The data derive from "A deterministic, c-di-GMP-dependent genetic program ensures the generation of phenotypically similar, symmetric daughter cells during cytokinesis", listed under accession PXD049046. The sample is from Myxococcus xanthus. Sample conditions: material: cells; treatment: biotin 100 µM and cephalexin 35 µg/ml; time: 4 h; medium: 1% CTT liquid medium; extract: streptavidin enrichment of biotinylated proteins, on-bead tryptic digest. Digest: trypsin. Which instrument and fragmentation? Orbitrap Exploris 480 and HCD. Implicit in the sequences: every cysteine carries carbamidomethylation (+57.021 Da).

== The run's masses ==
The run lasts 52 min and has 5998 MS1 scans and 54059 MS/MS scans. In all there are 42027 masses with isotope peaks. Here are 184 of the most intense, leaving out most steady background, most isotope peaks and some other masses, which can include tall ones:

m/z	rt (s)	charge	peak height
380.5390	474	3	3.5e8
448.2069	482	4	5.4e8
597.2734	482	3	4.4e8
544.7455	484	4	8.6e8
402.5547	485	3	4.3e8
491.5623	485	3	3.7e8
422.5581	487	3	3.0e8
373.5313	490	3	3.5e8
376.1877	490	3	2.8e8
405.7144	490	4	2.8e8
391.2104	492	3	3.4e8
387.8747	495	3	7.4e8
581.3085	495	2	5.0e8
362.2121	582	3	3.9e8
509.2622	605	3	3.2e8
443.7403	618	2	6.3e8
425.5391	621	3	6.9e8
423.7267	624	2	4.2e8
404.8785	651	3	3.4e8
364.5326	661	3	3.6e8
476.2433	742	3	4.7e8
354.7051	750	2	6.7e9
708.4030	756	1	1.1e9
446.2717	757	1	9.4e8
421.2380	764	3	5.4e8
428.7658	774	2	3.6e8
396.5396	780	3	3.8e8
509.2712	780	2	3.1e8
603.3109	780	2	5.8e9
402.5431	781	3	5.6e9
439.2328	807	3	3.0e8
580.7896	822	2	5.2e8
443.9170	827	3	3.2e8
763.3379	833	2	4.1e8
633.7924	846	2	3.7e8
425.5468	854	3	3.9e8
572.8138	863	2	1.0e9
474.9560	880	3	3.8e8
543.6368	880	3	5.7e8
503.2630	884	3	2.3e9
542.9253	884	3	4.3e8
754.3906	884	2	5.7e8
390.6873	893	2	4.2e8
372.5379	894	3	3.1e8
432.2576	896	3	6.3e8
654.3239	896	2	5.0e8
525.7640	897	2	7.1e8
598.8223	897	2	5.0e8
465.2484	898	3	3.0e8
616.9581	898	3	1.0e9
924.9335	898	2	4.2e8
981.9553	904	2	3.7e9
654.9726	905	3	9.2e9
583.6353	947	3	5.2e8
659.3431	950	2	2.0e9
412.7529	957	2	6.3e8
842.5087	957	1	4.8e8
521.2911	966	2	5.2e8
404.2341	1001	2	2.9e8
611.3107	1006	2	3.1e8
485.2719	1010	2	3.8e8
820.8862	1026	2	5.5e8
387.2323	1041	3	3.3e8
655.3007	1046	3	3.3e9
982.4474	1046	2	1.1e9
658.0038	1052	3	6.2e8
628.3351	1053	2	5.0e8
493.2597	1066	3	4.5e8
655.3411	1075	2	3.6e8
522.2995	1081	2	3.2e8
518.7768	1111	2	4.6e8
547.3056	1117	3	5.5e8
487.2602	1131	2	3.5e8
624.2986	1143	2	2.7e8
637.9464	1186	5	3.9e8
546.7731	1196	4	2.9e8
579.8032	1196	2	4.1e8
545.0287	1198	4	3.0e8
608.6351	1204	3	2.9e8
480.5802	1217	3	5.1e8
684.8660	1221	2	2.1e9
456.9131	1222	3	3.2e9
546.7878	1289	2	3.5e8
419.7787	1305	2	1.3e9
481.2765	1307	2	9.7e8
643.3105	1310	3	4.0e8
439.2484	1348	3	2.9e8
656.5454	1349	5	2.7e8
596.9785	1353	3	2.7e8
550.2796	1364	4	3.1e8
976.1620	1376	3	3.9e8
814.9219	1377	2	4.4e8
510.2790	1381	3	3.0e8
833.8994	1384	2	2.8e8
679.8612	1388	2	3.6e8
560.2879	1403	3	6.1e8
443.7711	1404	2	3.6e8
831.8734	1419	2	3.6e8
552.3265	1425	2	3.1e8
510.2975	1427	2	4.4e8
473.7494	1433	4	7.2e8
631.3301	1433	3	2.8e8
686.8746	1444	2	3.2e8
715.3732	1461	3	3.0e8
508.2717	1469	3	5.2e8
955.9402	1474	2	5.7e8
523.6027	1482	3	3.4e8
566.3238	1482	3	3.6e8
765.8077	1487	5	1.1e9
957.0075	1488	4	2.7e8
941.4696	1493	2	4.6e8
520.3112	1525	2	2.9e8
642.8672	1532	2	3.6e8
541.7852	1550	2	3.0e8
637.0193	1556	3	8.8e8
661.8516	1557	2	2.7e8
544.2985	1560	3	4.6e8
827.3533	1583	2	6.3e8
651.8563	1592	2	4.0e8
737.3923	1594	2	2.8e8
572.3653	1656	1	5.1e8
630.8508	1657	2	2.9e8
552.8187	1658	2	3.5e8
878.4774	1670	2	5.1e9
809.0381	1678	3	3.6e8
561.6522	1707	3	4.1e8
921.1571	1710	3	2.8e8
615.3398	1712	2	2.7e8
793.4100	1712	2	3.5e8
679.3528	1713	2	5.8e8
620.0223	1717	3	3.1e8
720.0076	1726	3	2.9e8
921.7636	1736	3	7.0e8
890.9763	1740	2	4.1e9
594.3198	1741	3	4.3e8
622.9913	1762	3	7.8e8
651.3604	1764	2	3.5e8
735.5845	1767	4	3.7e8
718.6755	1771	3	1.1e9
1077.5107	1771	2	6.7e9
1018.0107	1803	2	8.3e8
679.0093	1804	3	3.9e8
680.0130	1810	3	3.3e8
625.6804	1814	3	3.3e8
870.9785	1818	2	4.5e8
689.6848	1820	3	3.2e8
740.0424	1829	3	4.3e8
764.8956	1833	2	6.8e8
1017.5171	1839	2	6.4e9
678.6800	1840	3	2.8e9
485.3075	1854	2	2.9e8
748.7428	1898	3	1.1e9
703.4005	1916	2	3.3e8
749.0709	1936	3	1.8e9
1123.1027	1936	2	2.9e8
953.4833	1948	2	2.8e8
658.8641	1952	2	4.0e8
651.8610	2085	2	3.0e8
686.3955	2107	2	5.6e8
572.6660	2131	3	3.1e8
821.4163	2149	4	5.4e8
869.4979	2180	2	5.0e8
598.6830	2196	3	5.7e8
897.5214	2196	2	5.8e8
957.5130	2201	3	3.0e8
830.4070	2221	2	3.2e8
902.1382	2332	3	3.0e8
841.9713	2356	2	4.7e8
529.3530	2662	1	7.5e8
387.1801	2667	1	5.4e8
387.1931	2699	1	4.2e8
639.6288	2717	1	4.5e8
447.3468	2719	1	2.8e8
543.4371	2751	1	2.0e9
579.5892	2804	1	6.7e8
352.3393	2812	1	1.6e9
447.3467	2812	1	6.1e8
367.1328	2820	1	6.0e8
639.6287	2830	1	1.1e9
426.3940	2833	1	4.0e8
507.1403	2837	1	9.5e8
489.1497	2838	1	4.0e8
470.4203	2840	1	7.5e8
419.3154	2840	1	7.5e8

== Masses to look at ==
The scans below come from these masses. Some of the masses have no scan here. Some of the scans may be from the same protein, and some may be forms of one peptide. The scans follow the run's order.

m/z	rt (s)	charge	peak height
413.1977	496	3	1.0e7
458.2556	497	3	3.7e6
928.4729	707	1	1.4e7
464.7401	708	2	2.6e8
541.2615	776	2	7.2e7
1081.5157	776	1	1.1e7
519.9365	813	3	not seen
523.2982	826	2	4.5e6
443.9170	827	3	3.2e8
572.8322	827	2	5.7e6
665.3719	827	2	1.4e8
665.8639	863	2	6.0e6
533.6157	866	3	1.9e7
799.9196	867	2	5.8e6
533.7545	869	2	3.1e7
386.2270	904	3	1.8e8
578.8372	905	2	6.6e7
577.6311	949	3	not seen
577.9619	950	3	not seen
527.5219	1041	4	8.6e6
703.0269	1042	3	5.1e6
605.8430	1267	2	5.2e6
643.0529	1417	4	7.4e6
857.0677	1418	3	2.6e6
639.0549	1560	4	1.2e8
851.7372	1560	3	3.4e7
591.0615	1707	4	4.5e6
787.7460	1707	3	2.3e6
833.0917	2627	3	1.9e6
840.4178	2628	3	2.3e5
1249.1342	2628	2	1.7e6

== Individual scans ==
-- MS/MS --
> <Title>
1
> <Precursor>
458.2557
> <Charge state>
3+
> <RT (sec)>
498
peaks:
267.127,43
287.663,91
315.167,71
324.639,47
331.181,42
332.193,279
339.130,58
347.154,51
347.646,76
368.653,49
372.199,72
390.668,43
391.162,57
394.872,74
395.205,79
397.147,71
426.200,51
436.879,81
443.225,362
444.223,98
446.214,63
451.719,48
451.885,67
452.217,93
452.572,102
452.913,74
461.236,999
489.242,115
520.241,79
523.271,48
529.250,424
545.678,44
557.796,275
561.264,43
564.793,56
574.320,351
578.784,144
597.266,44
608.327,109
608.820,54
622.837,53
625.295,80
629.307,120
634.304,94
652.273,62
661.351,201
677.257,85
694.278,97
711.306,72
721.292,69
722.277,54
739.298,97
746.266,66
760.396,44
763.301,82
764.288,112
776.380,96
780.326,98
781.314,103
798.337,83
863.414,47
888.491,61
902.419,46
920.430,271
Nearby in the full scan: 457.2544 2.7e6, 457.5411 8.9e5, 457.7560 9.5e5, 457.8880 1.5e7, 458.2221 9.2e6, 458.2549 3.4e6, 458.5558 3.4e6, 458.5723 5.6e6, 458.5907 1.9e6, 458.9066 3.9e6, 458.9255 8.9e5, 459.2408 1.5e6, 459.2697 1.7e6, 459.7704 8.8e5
Peptide call: KVQEKSAINEAR
ID confidence: probable, 90%
Alternatives: none
Assignments:
y_4 489.242
y_7 760.396
y_8 888.491
y_11²⁺ 622.837
y_10-NH3²⁺ 564.793
prec-NH3³⁺ 452.572
Likely also present: NTVHGSDSLENAK (3+), giving b_3 315.167, y_3 332.193, y_4 461.236, y_5 574.320, y_6 661.351, b_7 711.306, y_7 776.380, b_8 798.337, y_8 863.414, y_9 920.430

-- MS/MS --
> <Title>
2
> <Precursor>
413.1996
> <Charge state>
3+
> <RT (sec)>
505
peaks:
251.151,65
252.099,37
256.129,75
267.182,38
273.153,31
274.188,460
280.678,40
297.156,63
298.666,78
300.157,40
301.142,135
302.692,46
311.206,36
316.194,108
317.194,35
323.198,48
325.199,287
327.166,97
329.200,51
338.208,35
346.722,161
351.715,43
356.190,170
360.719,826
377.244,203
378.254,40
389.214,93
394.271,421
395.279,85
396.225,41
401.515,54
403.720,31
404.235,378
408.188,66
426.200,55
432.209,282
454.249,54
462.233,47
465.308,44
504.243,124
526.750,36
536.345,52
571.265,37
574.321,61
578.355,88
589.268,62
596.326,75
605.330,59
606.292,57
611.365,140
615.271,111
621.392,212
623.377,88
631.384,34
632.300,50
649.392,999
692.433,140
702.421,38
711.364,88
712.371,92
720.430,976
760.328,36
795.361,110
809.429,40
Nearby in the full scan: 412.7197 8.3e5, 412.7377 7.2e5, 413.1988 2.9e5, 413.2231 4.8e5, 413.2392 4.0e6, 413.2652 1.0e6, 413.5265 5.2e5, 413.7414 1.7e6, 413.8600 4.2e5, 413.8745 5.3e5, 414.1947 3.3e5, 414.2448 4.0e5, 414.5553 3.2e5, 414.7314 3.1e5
Peptide call: ENAKYQDDVR
ID confidence: probable, 90%
Alternatives: none
Assignments:
y_2 274.188
y_3 389.214
y_4 504.243
y_5 632.300
y_6 795.361
y_7²⁺ 462.233
b_5 606.292
y_5-NH3 615.271
b_4-NH3 426.200

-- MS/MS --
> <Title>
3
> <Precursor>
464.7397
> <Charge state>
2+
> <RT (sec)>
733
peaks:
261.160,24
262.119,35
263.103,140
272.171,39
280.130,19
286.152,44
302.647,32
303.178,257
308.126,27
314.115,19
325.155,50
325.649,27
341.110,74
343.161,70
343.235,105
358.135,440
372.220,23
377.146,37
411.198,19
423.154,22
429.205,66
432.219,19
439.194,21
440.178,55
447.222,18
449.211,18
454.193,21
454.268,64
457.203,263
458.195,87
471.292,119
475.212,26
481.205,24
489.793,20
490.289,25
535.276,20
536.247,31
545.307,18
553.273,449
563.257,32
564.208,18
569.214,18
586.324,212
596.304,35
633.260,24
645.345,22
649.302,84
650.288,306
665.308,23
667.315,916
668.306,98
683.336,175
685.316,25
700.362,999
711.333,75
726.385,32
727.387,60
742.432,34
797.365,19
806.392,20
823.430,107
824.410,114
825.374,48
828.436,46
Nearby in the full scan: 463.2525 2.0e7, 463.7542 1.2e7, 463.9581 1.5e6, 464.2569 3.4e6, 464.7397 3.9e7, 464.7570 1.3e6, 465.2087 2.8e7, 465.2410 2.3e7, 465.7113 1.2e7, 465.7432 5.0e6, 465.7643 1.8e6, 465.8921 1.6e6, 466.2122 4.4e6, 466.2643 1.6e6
Peptide call: DLNDQVPK
ID confidence: secure, 99%
Alternatives: none
Assignments:
y_3 343.235
y_4 471.292
y_5 586.324
y_6 700.362
b_3 343.161
b_6 685.316
y_4-NH3 454.268
y_6-NH3 683.336
b_3-H2O 325.155
b_4-H2O 440.178
internal NDQ 358.135
internal NDQV 457.203
Likely also present: DFNSYGAR (2+), giving b_2 263.103, y_3 303.178, b_3 377.146, y_5 553.273, y_6 667.315

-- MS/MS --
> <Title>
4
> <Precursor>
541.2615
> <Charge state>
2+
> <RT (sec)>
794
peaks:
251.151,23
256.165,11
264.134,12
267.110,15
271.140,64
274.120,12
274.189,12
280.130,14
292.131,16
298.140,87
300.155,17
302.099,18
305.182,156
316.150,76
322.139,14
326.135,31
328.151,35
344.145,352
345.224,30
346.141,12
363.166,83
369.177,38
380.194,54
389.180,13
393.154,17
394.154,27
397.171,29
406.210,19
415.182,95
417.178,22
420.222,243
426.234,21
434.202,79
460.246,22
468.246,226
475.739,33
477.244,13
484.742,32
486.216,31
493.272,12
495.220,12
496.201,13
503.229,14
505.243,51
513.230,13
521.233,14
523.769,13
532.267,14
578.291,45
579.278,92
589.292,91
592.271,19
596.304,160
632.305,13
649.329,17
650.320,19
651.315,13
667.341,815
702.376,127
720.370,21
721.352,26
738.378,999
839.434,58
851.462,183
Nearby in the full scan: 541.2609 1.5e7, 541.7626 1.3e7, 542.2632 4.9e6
Peptide call: DDLAAQYASK
ID confidence: secure, 99%
Alternatives: none
Assignments:
y_3 305.182
y_4 468.246
y_5 596.304
y_6 667.341
y_7 738.378
y_8 851.462
y_8²⁺ 426.234
b_3 344.145
b_4 415.182
b_5 486.216
y_5-H2O 578.291
y_5-NH3 579.278
y_6-H2O 649.329
y_6-NH3 650.320
y_7-H2O 720.370
y_7-NH3 721.352
b_3-H2O 326.135
b_4-H2O 397.171
a_3 316.150
internal LAA 256.165
internal QY-CO 264.134
internal AAQ 271.140
internal QY 292.131
internal DLA 300.155
internal YAS 322.139
internal AQY 363.166
internal AAQY 434.202
Likely also present: LEHLEDAVR (2+), giving y_2 274.189, y_3 345.224, b_3 380.194, y_5 589.292, y_6 702.376, y_7 839.434

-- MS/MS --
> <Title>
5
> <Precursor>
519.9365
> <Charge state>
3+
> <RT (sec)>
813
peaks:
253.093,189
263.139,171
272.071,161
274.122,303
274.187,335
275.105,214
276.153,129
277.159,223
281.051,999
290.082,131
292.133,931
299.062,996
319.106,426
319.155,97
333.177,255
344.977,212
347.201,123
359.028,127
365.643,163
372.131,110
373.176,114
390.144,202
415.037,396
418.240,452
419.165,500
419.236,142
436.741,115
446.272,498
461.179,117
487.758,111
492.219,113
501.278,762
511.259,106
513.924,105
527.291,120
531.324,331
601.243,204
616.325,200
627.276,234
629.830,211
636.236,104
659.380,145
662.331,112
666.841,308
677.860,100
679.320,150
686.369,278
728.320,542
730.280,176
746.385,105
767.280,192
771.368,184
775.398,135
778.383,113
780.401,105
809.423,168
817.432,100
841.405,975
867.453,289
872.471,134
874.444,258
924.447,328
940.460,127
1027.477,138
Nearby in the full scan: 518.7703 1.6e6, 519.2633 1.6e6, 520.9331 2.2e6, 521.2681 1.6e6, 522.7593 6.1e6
Peptide call: DALARN(deam)EQQLATAR
ID confidence: probable, 85%
Alternatives: anything else, outside chance, 15%
Assignments:
y_3 347.201
y_4 418.240
y_5 531.324
y_6 659.380
y_11²⁺ 629.830
y_12²⁺ 686.369
b_5 527.291
b_7 771.368
b_9 1027.477
y_12-NH3²⁺ 677.860
prec-H2O³⁺ 513.924

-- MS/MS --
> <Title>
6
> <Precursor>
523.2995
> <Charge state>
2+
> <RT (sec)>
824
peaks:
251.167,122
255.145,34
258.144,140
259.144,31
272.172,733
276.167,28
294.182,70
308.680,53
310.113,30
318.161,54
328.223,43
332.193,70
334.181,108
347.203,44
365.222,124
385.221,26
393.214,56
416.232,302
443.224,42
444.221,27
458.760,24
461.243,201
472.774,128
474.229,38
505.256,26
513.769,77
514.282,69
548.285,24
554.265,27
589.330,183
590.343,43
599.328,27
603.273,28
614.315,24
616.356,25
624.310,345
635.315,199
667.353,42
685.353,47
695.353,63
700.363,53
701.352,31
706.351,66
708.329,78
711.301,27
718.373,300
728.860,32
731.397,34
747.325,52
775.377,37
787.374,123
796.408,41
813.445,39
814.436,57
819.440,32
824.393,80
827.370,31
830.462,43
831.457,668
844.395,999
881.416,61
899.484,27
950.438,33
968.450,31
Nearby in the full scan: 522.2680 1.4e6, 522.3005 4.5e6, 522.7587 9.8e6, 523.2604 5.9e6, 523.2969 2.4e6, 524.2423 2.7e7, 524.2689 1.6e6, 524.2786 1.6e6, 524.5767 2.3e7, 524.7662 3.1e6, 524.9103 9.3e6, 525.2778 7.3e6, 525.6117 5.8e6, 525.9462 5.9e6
Peptide call: TLLEKENAK
ID confidence: secure, 99%
Alternatives: none
Assignments:
y_3 332.193
y_5 589.330
y_6 718.373
y_7 831.457
y_7²⁺ 416.232
y_8²⁺ 472.774
b_3 328.223
b_8 899.484
y_4-H2O 443.224
y_6-H2O 700.363
y_6-NH3 701.352
y_7-H2O 813.445
y_7-NH3 814.436

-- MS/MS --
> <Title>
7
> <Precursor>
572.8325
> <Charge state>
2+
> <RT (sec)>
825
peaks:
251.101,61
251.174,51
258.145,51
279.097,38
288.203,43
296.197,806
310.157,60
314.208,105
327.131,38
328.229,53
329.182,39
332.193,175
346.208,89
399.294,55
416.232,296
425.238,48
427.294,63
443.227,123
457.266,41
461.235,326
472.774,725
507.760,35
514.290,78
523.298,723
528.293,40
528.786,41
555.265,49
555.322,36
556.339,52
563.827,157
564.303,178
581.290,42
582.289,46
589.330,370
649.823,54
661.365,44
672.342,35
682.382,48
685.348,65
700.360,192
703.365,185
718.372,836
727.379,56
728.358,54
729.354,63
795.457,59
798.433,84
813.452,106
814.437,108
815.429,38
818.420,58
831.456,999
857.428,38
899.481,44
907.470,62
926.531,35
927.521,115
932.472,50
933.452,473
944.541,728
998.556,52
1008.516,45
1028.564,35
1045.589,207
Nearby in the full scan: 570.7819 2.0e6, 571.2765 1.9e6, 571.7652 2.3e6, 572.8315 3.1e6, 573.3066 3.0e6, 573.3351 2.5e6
Against scan 6, this peptide measures about 99.07 Da heavier. The two peak together, so the shorter may have broken off the longer in the ion source. Recurring here: scan 6's y_3, y_5, y_6, y_7, y_7²⁺ and y_8²⁺. Shifted by that mass: scan 6's b_3 to 427.294 (b_4 here), b_8 to 998.556 (b_9 here).
Peptide call: VTLLEKENAK
ID confidence: secure, 99%
Alternatives: none
Assignments:
y_3 332.193
y_4 461.235
y_5 589.330
y_6 718.372
y_7 831.456
y_7²⁺ 416.232
y_8 944.541
y_8²⁺ 472.774
y_9 1045.589
y_9²⁺ 523.298
b_3 314.208
b_4 427.294
b_5 556.339
b_8 927.521
b_9 998.556
y_4-H2O 443.227
y_6-H2O 700.360
y_7-H2O 813.452
y_7-NH3 814.437
y_8-H2O 926.531
y_9-NH3 1028.564
y_9-H2O²⁺ 514.290
b_3-H2O 296.197
b_7-H2O 795.457
a_4 399.294
prec-H2O²⁺ 563.827
internal EK 258.145
internal TLLE 457.266

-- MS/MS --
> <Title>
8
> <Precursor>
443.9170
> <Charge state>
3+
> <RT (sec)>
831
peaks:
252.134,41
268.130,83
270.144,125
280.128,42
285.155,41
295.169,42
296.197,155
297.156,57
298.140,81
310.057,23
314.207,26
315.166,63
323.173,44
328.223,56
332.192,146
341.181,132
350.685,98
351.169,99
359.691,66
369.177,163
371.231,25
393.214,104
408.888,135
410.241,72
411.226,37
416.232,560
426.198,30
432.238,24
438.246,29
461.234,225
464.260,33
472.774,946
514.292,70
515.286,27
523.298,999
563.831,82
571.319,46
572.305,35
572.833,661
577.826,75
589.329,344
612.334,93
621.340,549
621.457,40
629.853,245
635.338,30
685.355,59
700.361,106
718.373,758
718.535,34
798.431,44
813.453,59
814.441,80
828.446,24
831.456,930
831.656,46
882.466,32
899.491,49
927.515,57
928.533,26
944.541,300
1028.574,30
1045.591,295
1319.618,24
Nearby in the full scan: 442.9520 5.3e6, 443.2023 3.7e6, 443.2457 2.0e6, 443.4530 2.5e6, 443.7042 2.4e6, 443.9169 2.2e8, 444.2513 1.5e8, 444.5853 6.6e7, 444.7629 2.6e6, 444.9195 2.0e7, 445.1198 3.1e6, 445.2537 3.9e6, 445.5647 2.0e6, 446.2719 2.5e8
Compared with scan 7, the neutral mass is about 185.08 Da heavier. The two peak together, so the shorter may have broken off the longer in the ion source. Recurring here: that scan's y_5, y_6, y_7, y_7²⁺, y_8, y_8²⁺, y_9 and y_9²⁺.
Peptide call: ANVTLLEKENAK
ID confidence: secure, 99%
Alternatives: none
Assignments:
y_3 332.192
y_4 461.234
y_5 589.329
y_5²⁺ 295.169
y_6 718.373
y_6²⁺ 359.691
y_7 831.456
y_7²⁺ 416.232
y_8 944.541
y_8²⁺ 472.774
y_9 1045.591
y_9²⁺ 523.298
y_10²⁺ 572.833
y_11²⁺ 629.853
b_3 285.155
y_3-NH3 315.166
y_5-H2O 571.319
y_5-NH3 572.305
y_6-H2O 700.361
y_6-H2O²⁺ 350.685
y_7-H2O 813.453
y_8-NH3 927.515
y_8-NH3²⁺ 464.260
y_9-H2O²⁺ 514.292
y_10-H2O²⁺ 563.831
y_11-NH3²⁺ 621.340
b_3-NH3 268.130
b_4-NH3 369.177
prec-NH3³⁺ 438.246
internal VTL-H2O 296.197
internal VTL 314.207
internal TLL 328.223
internal LEK 371.231

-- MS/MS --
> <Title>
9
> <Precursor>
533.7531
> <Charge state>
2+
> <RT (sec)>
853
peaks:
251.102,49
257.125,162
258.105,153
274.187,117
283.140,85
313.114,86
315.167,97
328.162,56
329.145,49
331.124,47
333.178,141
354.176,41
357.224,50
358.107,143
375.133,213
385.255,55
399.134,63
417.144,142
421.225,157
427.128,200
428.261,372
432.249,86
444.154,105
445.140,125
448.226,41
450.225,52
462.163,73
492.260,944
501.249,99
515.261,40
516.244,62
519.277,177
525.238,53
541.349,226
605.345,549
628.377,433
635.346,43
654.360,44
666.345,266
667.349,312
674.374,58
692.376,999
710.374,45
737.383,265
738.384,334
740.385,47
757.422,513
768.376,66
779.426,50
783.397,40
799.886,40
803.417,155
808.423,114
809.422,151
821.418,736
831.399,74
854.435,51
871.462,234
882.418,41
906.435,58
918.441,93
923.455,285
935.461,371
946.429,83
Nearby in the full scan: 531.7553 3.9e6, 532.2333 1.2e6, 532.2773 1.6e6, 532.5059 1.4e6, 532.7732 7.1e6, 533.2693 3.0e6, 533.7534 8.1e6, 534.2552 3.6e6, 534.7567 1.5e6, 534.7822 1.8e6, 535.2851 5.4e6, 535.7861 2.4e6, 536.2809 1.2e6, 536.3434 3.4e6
Peptide call: MNESIAM(ox)VR
ID confidence: secure, 99%
Alternatives: none
Assignments:
y_2 274.187
y_3 421.225
y_4 492.260
y_5 605.345
y_6 692.376
y_7 821.418
y_8 935.461
b_3 375.133
b_4 462.163
y_3-CH4SO 357.224
y_4-CH4SO 428.261
y_5-CH4SO 541.349
y_6-CH4SO 628.377
y_7-CH4SO 757.422
y_8-CH4SO 871.462
y_8-NH3 918.441
b_3-NH3 358.107
b_4-H2O 444.154
b_4-NH3 445.140
prec-NH3²⁺ 525.238
internal NES-H2O 313.114
internal NES 331.124
Likely also present: AANAAFSVEGK (2+), giving b_3 257.125, b_4 328.162, y_3 333.178, y_4 432.249, y_5 519.277, y_6 666.345, y_7 737.383, y_8 808.423

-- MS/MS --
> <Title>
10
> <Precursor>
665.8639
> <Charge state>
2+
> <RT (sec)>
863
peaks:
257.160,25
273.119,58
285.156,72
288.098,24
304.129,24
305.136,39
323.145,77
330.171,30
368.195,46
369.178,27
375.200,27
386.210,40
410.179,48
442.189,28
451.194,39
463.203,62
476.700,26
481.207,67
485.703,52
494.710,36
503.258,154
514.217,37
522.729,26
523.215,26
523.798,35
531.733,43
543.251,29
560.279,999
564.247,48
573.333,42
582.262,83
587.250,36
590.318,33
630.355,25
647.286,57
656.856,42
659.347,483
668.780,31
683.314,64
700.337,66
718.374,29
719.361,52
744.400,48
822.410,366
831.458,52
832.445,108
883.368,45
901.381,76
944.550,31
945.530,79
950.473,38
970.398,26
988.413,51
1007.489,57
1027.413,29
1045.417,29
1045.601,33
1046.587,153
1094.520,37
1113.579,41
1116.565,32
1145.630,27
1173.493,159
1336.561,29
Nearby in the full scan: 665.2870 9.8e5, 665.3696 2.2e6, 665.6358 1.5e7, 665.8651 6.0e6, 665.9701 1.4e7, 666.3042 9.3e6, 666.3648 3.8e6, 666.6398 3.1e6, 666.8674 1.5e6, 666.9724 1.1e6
Against scan 8, the neutral mass is about 0.98 Da heavier. Shared peaks include scan 8's b_3. Shifted by that mass: scan 8's y_5 to 590.318, y_6 to 719.361, y_7 to 832.445, y_8 to 945.530, y_9 to 1046.587.
Peptide call: ANVTLLEKEN(deam)AK
ID confidence: probable, 90%
Alternatives: none
Assignments:
y_5 590.318
y_6 719.361
y_7 832.445
y_8 945.530
y_9 1046.587
y_9²⁺ 523.798
y_10 1145.630
y_10²⁺ 573.333
y_11²⁺ 630.355
b_3 285.156
b_4 386.210
b_10 1113.579
b_4-H2O 368.195
b_4-NH3 369.178
a_3 257.160
prec-H2O²⁺ 656.856

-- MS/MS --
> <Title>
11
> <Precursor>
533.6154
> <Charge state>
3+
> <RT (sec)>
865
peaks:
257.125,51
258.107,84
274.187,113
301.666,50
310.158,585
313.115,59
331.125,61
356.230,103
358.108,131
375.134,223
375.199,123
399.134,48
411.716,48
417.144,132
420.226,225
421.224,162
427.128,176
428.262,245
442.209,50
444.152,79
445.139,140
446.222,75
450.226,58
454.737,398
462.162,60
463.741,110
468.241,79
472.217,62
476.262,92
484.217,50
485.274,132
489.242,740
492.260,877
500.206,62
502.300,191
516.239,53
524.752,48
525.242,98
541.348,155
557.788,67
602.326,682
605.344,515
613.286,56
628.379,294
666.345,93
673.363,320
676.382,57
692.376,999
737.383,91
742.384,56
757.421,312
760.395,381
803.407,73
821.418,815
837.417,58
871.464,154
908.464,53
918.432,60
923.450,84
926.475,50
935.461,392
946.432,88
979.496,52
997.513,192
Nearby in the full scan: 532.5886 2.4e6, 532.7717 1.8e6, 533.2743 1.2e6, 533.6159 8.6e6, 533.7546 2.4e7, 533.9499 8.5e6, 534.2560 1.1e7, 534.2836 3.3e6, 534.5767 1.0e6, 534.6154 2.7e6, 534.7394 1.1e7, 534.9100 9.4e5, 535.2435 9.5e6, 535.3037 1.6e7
Peptide call: KVQEK(bio)SAINEAR
ID confidence: probable, 90%
Alternatives: none
Assignments:
y_3 375.199
y_4 489.242
y_5 602.326
y_5²⁺ 301.666
y_6 673.363
y_7 760.395
y_8²⁺ 557.788
b_3 356.230
b_4 485.274
b_5²⁺ 420.226
b_6 926.475
b_6²⁺ 463.741
b_7 997.513
y_4-NH3 472.217
y_7-H2O 742.384
b_4-NH3 468.241
b_5-NH3²⁺ 411.716
b_6-H2O 908.464
b_6-H2O²⁺ 454.737
b_7-H2O 979.496

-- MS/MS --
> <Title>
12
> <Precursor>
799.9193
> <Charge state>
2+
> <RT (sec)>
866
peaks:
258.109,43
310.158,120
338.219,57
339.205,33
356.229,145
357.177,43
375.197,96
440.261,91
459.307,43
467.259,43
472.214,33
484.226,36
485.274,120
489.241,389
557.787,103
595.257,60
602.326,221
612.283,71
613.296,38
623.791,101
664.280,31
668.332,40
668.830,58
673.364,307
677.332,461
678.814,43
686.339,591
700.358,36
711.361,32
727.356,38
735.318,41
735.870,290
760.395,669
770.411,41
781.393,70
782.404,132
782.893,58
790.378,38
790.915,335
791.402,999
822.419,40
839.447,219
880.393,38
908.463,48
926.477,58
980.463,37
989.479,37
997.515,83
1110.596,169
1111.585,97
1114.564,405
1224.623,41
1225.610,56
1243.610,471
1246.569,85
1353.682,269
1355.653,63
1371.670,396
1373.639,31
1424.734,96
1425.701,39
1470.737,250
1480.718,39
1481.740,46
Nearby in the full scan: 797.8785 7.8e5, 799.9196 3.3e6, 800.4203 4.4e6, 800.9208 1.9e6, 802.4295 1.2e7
The same neutral mass as scan 11, in a different charge state and at about the same time. Shared peaks include that scan's b_6, b_7, y_3, y_4, y_5, y_6, y_7 and y_8²⁺.
Peptide call: KVQEK(bio)SAINEAR
ID confidence: probable, 90%
Alternatives: none
Assignments:
y_3 375.197
y_4 489.241
y_5 602.326
y_6 673.364
y_7 760.395
y_8 1114.564
y_8²⁺ 557.787
y_9 1243.610
y_10 1371.670
y_10²⁺ 686.339
y_11 1470.737
y_11²⁺ 735.870
b_3 356.229
b_4 485.274
b_5 839.447
b_6 926.477
b_7 997.515
b_8 1110.596
b_10 1353.682
b_11 1424.734
y_4-NH3 472.214
y_9-H2O 1225.610
y_11-NH3²⁺ 727.356
b_3-H2O 338.219
b_3-NH3 339.205
b_4-H2O 467.259
b_5-NH3 822.419
b_6-H2O 908.463
b_10-NH3²⁺ 668.830
prec-H2O²⁺ 790.915
prec-NH3²⁺ 791.402
internal QE 258.109
internal VQE 357.177
internal EK(bio) 484.226
internal QEK(bio) 612.283

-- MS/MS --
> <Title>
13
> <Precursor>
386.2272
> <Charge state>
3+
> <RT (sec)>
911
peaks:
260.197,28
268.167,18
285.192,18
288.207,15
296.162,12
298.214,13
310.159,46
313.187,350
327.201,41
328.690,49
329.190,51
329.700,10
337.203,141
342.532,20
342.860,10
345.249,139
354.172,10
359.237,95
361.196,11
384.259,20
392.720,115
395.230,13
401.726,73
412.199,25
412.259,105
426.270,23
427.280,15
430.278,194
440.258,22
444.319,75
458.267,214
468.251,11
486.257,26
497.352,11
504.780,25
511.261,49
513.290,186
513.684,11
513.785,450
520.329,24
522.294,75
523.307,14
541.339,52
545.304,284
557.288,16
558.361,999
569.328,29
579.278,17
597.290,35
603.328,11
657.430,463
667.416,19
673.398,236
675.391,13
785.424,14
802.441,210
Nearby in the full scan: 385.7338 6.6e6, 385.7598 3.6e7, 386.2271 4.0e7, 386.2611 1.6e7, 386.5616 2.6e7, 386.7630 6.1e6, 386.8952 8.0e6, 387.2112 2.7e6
Peptide call: LQIEKDALAR
ID confidence: secure, 99%
Alternatives: none
Assignments:
y_3 359.237
y_4 430.278
y_5 545.304
y_6 673.398
y_6²⁺ 337.203
y_7 802.441
y_7²⁺ 401.726
y_8²⁺ 458.267
y_9²⁺ 522.294
y_6-NH3²⁺ 328.690
y_7-H2O²⁺ 392.720
y_9-H2O²⁺ 513.290
y_9-NH3²⁺ 513.785
internal IEKD 486.257

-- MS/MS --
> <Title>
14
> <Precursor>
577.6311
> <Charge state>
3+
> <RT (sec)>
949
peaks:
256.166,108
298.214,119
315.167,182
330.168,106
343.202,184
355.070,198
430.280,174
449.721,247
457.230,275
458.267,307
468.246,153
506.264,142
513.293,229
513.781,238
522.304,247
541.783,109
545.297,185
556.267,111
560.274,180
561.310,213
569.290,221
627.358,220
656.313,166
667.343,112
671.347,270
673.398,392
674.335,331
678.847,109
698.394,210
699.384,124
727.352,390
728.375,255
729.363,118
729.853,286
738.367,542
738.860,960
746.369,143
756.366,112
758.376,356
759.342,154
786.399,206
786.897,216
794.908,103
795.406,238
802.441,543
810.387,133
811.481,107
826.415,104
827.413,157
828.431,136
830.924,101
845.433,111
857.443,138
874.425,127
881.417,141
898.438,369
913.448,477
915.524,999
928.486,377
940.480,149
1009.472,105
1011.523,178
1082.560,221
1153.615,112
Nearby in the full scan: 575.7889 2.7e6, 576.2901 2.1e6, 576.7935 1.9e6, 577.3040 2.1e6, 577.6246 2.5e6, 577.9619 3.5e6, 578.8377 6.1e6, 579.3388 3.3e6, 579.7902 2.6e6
Peptide call: AAIQAGRDDLAAQYAS(-h2o)K
ID confidence: uncertain, 50%
Alternatives: anything else, uncertain, 50%
Assignments:
y_13²⁺ 674.335
y_14²⁺ 738.367
y_15²⁺ 794.908
b_3 256.166
b_9 898.438
b_9²⁺ 449.721
b_10 1011.523
b_10²⁺ 506.264
b_11 1082.560
b_11²⁺ 541.783
b_15²⁺ 758.376
y_14-H2O²⁺ 729.363
y_14-NH3²⁺ 729.853
y_15-NH3²⁺ 786.399
b_9-NH3 881.417
y_15-NH3²⁺ M+1 786.897

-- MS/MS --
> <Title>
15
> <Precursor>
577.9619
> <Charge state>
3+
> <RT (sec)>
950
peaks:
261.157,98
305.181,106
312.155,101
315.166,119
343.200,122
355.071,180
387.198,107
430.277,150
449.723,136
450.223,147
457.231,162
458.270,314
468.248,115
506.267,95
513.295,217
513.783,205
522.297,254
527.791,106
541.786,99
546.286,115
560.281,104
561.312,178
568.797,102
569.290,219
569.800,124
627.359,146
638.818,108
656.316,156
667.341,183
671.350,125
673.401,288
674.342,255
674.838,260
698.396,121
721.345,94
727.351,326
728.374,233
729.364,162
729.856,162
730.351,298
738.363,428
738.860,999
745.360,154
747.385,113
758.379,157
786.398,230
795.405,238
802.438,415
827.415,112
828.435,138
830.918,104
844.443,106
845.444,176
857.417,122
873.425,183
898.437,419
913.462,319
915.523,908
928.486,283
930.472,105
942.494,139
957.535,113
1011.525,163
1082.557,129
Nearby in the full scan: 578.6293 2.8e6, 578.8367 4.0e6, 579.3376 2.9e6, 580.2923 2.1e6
Peptide call: AAIQAGRDDLAAQ(-nh3)YASK
ID confidence: favoured, 70%
Alternatives: anything else, outside chance, 30%
Assignments:
y_3 305.181
y_4 468.248
y_7 721.345
y_13²⁺ 674.838
y_14²⁺ 738.860
y_15²⁺ 795.405
y_16²⁺ 830.918
b_9 898.437
b_9²⁺ 449.723
b_10 1011.525
b_10²⁺ 506.267
b_11 1082.557
b_11²⁺ 541.786
y_14-H2O²⁺ 729.856
y_14-NH3²⁺ 730.351
y_15-H2O²⁺ 786.398
b_12-NH3²⁺ 568.797
b_9²⁺ M+1 450.223

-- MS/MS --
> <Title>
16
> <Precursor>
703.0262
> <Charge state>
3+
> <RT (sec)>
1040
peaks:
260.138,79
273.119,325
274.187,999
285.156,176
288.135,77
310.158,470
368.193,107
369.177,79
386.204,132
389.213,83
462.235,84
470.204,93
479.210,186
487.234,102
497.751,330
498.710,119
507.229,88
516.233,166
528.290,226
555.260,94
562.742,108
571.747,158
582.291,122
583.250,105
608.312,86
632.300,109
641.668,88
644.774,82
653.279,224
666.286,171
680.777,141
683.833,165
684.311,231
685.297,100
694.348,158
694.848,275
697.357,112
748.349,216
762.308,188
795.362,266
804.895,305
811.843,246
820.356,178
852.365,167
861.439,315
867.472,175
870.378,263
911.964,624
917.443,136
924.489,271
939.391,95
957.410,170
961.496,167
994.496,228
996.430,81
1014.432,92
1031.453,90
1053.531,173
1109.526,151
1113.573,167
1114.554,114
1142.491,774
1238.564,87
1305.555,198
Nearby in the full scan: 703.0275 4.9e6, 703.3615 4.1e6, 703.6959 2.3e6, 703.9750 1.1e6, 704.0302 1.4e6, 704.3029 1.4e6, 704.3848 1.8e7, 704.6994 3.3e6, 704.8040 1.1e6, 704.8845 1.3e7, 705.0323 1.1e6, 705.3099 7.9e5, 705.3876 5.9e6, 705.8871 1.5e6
Relative to scan 10, this peptide measures about 776.34 Da heavier. The peaks in common include that scan's b_3, b_4 and b_10. Moved by the same mass, divided by the ion's charge: that scan's y_9²⁺ to 911.964 (y_15²⁺ here), y_10²⁺ to 961.496 (y_16²⁺ here).
Peptide call: ANVTLLEKEN(deam)AKYQDDVR
ID confidence: secure, 99%
Alternatives: none
Assignments:
y_2 274.187
y_3 389.213
y_5 632.300
y_6 795.362
y_7²⁺ 462.235
y_8 994.496
y_8²⁺ 497.751
y_9 1109.526
y_9²⁺ 555.260
y_10 1238.564
y_11²⁺ 683.833
y_12²⁺ 748.349
y_13²⁺ 804.895
y_14²⁺ 861.439
y_15²⁺ 911.964
y_15³⁺ 608.312
y_16²⁺ 961.496
b_3 285.156
b_4 386.204
b_10 1113.573
b_16²⁺ 917.443
b_4-H2O 368.193
b_4-NH3 369.177
prec-NH3³⁺ 697.357

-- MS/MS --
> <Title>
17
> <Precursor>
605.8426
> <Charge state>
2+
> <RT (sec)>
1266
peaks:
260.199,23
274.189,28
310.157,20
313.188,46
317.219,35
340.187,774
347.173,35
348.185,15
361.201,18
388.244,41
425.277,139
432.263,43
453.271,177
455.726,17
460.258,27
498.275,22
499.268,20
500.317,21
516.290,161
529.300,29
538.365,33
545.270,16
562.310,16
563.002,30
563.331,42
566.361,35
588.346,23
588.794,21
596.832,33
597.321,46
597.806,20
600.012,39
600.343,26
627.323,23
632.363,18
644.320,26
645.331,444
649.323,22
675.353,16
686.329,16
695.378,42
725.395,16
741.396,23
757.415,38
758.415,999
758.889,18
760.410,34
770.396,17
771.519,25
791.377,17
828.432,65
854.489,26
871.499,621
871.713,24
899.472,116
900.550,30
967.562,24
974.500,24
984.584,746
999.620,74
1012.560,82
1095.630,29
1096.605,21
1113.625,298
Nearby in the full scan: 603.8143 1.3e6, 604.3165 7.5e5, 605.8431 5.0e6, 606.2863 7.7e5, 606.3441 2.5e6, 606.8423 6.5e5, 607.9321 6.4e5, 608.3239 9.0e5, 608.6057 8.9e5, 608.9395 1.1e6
Peptide call: PELILEQNVR
ID confidence: secure, 99%
Alternatives: none
Assignments:
y_2 274.189
y_4 516.290
y_5 645.331
y_6 758.415
y_7 871.499
y_8 984.584
y_9 1113.625
b_3 340.187
b_4 453.271
b_5 566.361
y_4-H2O 498.275
y_5-H2O 627.323
y_6-NH3 741.396
y_8-NH3 967.562
y_9-NH3 1096.605
a_4 425.277
prec-H2O²⁺ 596.832

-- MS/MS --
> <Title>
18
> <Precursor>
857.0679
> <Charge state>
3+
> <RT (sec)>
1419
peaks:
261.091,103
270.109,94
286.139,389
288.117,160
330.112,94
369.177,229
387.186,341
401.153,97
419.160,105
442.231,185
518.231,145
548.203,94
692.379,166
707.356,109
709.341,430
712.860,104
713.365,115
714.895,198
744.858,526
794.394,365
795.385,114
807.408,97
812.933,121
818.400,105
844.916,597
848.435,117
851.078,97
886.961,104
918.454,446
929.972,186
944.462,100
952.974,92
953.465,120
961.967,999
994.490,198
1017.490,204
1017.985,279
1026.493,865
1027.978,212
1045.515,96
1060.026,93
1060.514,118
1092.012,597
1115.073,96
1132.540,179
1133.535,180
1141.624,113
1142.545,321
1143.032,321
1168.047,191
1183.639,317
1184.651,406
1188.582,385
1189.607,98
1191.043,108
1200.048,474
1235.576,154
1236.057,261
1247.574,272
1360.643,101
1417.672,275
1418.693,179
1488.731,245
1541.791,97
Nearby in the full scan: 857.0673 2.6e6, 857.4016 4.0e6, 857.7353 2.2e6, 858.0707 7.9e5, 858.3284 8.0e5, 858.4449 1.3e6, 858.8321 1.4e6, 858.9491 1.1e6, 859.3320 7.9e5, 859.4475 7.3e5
Peptide call: VADTMESFTVAGIDSTHDEM(ox)LRK
ID confidence: secure, 99%
Alternatives: none
Assignments:
y_5 692.379
y_6 807.408
y_7 944.462
y_8 1045.515
y_9 1132.540
y_10 1247.574
y_11 1360.643
y_12 1417.672
y_12²⁺ 709.341
y_13 1488.731
y_13²⁺ 744.858
y_14²⁺ 794.394
y_15²⁺ 844.916
y_16²⁺ 918.454
y_17²⁺ 961.967
y_18²⁺ 1026.493
y_19²⁺ 1092.012
y_20²⁺ 1142.545
y_21²⁺ 1200.048
y_22²⁺ 1235.576
b_3 286.139
b_4 387.186
b_5 518.231
y_13-CH4SO²⁺ 712.860
y_17-CH4SO²⁺ 929.972
y_17-H2O²⁺ 952.974
y_17-NH3²⁺ 953.465
y_18-CH4SO²⁺ 994.490
y_18-H2O²⁺ 1017.490
y_18-NH3²⁺ 1017.985
y_20-H2O²⁺ 1133.535
y_21-CH4SO²⁺ 1168.047
y_21-H2O²⁺ 1191.043
b_4-H2O 369.177
prec-H2O³⁺ 851.078
internal ME 261.091
internal ADT-H2O 270.109
internal ADT 288.117
internal ADTM 419.160
y_13-CH4SO²⁺ M+1 713.365

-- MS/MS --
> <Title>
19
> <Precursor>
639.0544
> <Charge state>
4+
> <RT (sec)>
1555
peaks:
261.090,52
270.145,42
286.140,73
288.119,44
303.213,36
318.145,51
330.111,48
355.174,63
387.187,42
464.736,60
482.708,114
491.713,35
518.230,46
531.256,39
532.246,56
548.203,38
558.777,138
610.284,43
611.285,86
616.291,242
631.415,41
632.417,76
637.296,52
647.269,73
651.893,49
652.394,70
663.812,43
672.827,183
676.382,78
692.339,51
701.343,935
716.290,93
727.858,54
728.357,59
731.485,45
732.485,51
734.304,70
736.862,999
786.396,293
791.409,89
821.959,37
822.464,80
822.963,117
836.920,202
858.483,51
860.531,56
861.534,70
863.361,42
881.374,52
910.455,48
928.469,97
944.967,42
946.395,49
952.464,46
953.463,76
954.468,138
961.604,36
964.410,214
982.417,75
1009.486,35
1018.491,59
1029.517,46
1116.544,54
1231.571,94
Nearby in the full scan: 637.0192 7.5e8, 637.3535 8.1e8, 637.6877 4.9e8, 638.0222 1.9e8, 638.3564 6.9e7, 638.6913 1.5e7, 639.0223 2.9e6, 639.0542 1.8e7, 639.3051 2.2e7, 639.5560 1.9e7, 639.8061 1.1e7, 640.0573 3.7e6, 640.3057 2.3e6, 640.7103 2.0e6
Compared with scan 18, this peptide measures about 15.99 Da lighter. Shared peaks include scan 18's b_3, b_4 and b_5. Shifted by that mass: that scan's y_5 to 676.382, y_6 to 791.409, y_7 to 928.469, y_8 to 1029.517, y_9 to 1116.544.
Peptide call: VADTMESFTVAGIDSTHDEMLRK
ID confidence: secure, 99%
Alternatives: none
Assignments:
y_2 303.213
y_5 676.382
y_6 791.409
y_7 928.469
y_7²⁺ 464.736
y_8 1029.517
y_9 1116.544
y_9²⁺ 558.777
y_10 1231.571
y_10²⁺ 616.291
y_11²⁺ 672.827
y_12²⁺ 701.343
y_13²⁺ 736.862
y_14²⁺ 786.396
y_15²⁺ 836.920
y_16²⁺ 910.455
y_18²⁺ 1018.491
b_3 286.140
b_4 387.187
b_5 518.230
b_6 647.269
b_7 734.304
b_8 881.374
b_9 982.417
y_12-H2O²⁺ 692.339
y_13-H2O²⁺ 727.858
y_17-H2O²⁺ 944.967
y_18-H2O²⁺ 1009.486
b_7-H2O 716.290
b_8-H2O 863.361
b_9-H2O 964.410
internal ME 261.090
internal ADT 288.119
y_13-H2O²⁺ M+1 728.357

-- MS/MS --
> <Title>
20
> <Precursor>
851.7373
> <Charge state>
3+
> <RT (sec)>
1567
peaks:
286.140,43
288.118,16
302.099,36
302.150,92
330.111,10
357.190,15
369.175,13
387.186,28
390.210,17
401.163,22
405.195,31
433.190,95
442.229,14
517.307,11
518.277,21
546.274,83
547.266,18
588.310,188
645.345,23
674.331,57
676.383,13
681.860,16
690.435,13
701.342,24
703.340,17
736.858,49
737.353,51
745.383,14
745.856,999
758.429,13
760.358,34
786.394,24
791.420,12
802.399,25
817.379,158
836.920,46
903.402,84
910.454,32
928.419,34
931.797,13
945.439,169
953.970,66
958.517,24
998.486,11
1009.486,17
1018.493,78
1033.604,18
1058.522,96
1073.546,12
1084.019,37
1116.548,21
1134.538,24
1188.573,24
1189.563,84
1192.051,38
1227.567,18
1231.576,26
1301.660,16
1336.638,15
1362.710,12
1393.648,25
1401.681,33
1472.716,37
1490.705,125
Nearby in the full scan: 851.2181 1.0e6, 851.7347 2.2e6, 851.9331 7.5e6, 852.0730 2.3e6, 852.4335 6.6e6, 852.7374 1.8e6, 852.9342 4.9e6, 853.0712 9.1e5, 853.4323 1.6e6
Same neutral mass as scan 19, at another charge and at about the same time. Recurring here: scan 19's y_9, y_10, y_12²⁺, y_13²⁺, y_14²⁺, y_15²⁺, y_16²⁺ and y_18²⁺.
Peptide call: VADTMESFTVAGIDSTHDEMLRK
ID confidence: secure, 99%
Alternatives: none
Assignments:
y_5 676.383
y_9 1116.548
y_10 1231.576
y_12 1401.681
y_12²⁺ 701.342
y_13 1472.716
y_13²⁺ 736.858
y_14²⁺ 786.394
y_15²⁺ 836.920
y_16²⁺ 910.454
y_17²⁺ 953.970
y_18²⁺ 1018.493
y_19²⁺ 1084.019
y_20²⁺ 1134.538
y_21²⁺ 1192.051
y_22²⁺ 1227.567
b_3 286.140
b_4 387.186
y_18-H2O²⁺ 1009.486
b_4-H2O 369.175
internal ADT 288.118
y_13²⁺ M+1 737.353
Likely also present: VIPGFMIQGGDPTGTGR (2+), giving y_4 390.210, y_6 588.310, b_6 645.345, y_7 703.340, b_7 758.429, y_8 760.358, y_9 817.379, y_10 945.439, y_11 1058.522, y_12 1189.563, y_13 1336.638, y_14 1393.648, y_15 1490.705

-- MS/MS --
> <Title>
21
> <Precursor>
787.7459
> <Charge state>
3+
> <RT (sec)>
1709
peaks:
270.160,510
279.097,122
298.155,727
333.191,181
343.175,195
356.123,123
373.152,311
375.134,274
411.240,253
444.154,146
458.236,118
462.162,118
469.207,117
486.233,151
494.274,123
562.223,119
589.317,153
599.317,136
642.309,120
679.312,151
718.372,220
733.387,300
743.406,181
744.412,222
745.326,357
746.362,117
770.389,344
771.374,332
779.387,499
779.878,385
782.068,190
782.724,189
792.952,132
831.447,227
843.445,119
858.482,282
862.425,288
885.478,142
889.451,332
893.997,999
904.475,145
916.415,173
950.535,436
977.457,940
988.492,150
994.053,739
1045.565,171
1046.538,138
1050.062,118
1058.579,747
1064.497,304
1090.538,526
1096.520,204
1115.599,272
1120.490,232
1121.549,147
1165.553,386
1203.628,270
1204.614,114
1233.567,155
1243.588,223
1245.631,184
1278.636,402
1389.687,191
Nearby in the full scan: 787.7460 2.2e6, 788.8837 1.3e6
Peptide call: MNESIAMVRANVTLLEKENAK
ID confidence: probable, 90%
Alternatives: none
Assignments:
y_6 718.372
y_7 831.447
y_14²⁺ 792.952
y_15²⁺ 858.482
y_16²⁺ 893.997
y_17²⁺ 950.535
y_18²⁺ 994.053
y_19²⁺ 1058.579
y_20²⁺ 1115.599
b_3 375.134
b_4 462.162
y_16-NH3²⁺ 885.478
y_19-NH3²⁺ 1050.062
b_4-H2O 444.154
prec-NH3³⁺ 782.068

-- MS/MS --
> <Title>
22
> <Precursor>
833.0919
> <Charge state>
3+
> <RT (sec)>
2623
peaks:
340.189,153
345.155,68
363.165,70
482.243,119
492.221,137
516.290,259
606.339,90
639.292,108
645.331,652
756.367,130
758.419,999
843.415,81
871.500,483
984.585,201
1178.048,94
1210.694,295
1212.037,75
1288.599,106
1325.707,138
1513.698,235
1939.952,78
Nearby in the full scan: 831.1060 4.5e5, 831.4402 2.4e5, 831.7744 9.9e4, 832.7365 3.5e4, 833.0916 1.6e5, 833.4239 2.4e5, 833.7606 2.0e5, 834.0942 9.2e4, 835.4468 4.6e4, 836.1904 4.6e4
Against scan 17, the neutral mass is about 1286.58 Da heavier. Shared peaks include that scan's y_4, y_5, y_6, y_7 and y_8.
Peptide call: SFAGFFVSSIEDPELILEQNVR
ID confidence: probable, 90%
Alternatives: none
Assignments:
y_4 516.290
y_5 645.331
y_6 758.419
y_7 871.500
y_8 984.585
y_10 1210.694
y_11 1325.707
b_4 363.165
b_7 756.367
b_8 843.415
b_14 1513.698
b_4-H2O 345.155
b_5-H2O 492.221
b_6-H2O 639.292
internal PEL 340.189

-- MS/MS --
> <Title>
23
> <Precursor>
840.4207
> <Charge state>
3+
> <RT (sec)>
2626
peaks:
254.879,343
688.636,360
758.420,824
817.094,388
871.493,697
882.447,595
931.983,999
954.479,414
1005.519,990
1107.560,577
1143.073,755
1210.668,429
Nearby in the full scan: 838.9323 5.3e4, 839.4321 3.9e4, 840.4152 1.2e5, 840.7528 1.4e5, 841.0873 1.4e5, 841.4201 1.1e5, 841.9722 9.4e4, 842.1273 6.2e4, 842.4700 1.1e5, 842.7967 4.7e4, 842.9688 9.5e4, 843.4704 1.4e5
Peptide call: SFAGFFVSSIEDPELILEQNVR plus a sodium ion in place of a proton (+21.982 Da), site not determined
ID confidence: uncertain, 40%
Alternatives: anything else, uncertain, 60%
Assignments:
y_6 758.420
y_7 871.493
y_10 1210.668
y_15²⁺ 882.447
y_16²⁺ 931.983
y_17²⁺ 1005.519
y_19²⁺ 1107.560
y_20²⁺ 1143.073

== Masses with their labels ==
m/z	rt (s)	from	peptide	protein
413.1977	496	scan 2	ENAKYQDDVR	PspA/IM30 family protein (A0A7Y4HL97)
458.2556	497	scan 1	KVQEKSAINEAR	PspA/IM30 family protein (A0A7Y4HL97)
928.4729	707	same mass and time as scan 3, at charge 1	DLNDQVPK	PspA/IM30 family protein (A0A7Y4HL97)
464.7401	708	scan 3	DLNDQVPK	PspA/IM30 family protein (A0A7Y4HL97)
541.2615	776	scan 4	DDLAAQYASK	PspA/IM30 family protein (A0A7Y4HL97)
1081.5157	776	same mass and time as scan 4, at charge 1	DDLAAQYASK	PspA/IM30 family protein (A0A7Y4HL97)
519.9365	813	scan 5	DALARN(deam)EQQLATAR	PspA/IM30 family protein (A0A7Y4HL97)
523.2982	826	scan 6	TLLEKENAK	PspA/IM30 family protein (A0A7Y4HL97)
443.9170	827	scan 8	ANVTLLEKENAK	PspA/IM30 family protein (A0A7Y4HL97)
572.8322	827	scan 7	VTLLEKENAK	PspA/IM30 family protein (A0A7Y4HL97)
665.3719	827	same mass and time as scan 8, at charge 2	ANVTLLEKENAK	PspA/IM30 family protein (A0A7Y4HL97)
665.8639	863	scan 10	ANVTLLEKEN(deam)AK	PspA/IM30 family protein (A0A7Y4HL97)
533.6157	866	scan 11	KVQEK(bio)SAINEAR	PspA/IM30 family protein (A0A7Y4HL97)
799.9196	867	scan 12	KVQEK(bio)SAINEAR	PspA/IM30 family protein (A0A7Y4HL97)
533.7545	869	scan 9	MNESIAM(ox)VR	PspA/IM30 family protein (A0A7Y4HL97)
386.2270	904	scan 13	LQIEKDALAR	PspA/IM30 family protein (A0A7Y4HL97)
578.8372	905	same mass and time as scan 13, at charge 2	LQIEKDALAR	PspA/IM30 family protein (A0A7Y4HL97)
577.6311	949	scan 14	AAIQAGRDDLAAQYAS(-h2o)K (uncertain)	PspA/IM30 family protein (A0A7Y4HL97), if the peptide is right
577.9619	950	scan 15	AAIQAGRDDLAAQ(-nh3)YASK (uncertain)	PspA/IM30 family protein (A0A7Y4HL97), if the peptide is right
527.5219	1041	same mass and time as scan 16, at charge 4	ANVTLLEKEN(deam)AKYQDDVR	PspA/IM30 family protein (A0A7Y4HL97)
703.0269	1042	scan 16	ANVTLLEKEN(deam)AKYQDDVR	PspA/IM30 family protein (A0A7Y4HL97)
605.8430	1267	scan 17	PELILEQNVR	PspA/IM30 family protein (A0A7Y4HL97)
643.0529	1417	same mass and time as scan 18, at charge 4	VADTMESFTVAGIDSTHDEM(ox)LRK	PspA/IM30 family protein (A0A7Y4HL97)
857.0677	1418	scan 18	VADTMESFTVAGIDSTHDEM(ox)LRK	PspA/IM30 family protein (A0A7Y4HL97)
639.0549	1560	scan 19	VADTMESFTVAGIDSTHDEMLRK	PspA/IM30 family protein (A0A7Y4HL97)
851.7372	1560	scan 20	VADTMESFTVAGIDSTHDEMLRK	PspA/IM30 family protein (A0A7Y4HL97)
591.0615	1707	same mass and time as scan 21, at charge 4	MNESIAMVRANVTLLEKENAK	PspA/IM30 family protein (A0A7Y4HL97)
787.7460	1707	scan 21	MNESIAMVRANVTLLEKENAK	PspA/IM30 family protein (A0A7Y4HL97)
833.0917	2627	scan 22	SFAGFFVSSIEDPELILEQNVR	PspA/IM30 family protein (A0A7Y4HL97)
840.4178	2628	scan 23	SFAGFFVSSIEDPELILEQNVR plus a sodium ion in place of a proton (+21.982 Da), site not determined (only a guess)	PspA/IM30 family protein (A0A7Y4HL97), if the peptide is right
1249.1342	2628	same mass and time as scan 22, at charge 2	SFAGFFVSSIEDPELILEQNVR	PspA/IM30 family protein (A0A7Y4HL97)

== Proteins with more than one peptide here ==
- Scans 1, 2, 3, 4, 5, 6, 7, 8, 9, 10, 11, 12, 13, 16, 17, 18, 19, 20, 21 and 22: 15 peptides of PspA/IM30 family protein (HNV28_16250, A0A7Y4HL97). These scans cover residues 11-67, 82-110 and 150-183 of its 245 residues. Scans 14, 15 and 23 may belong here too.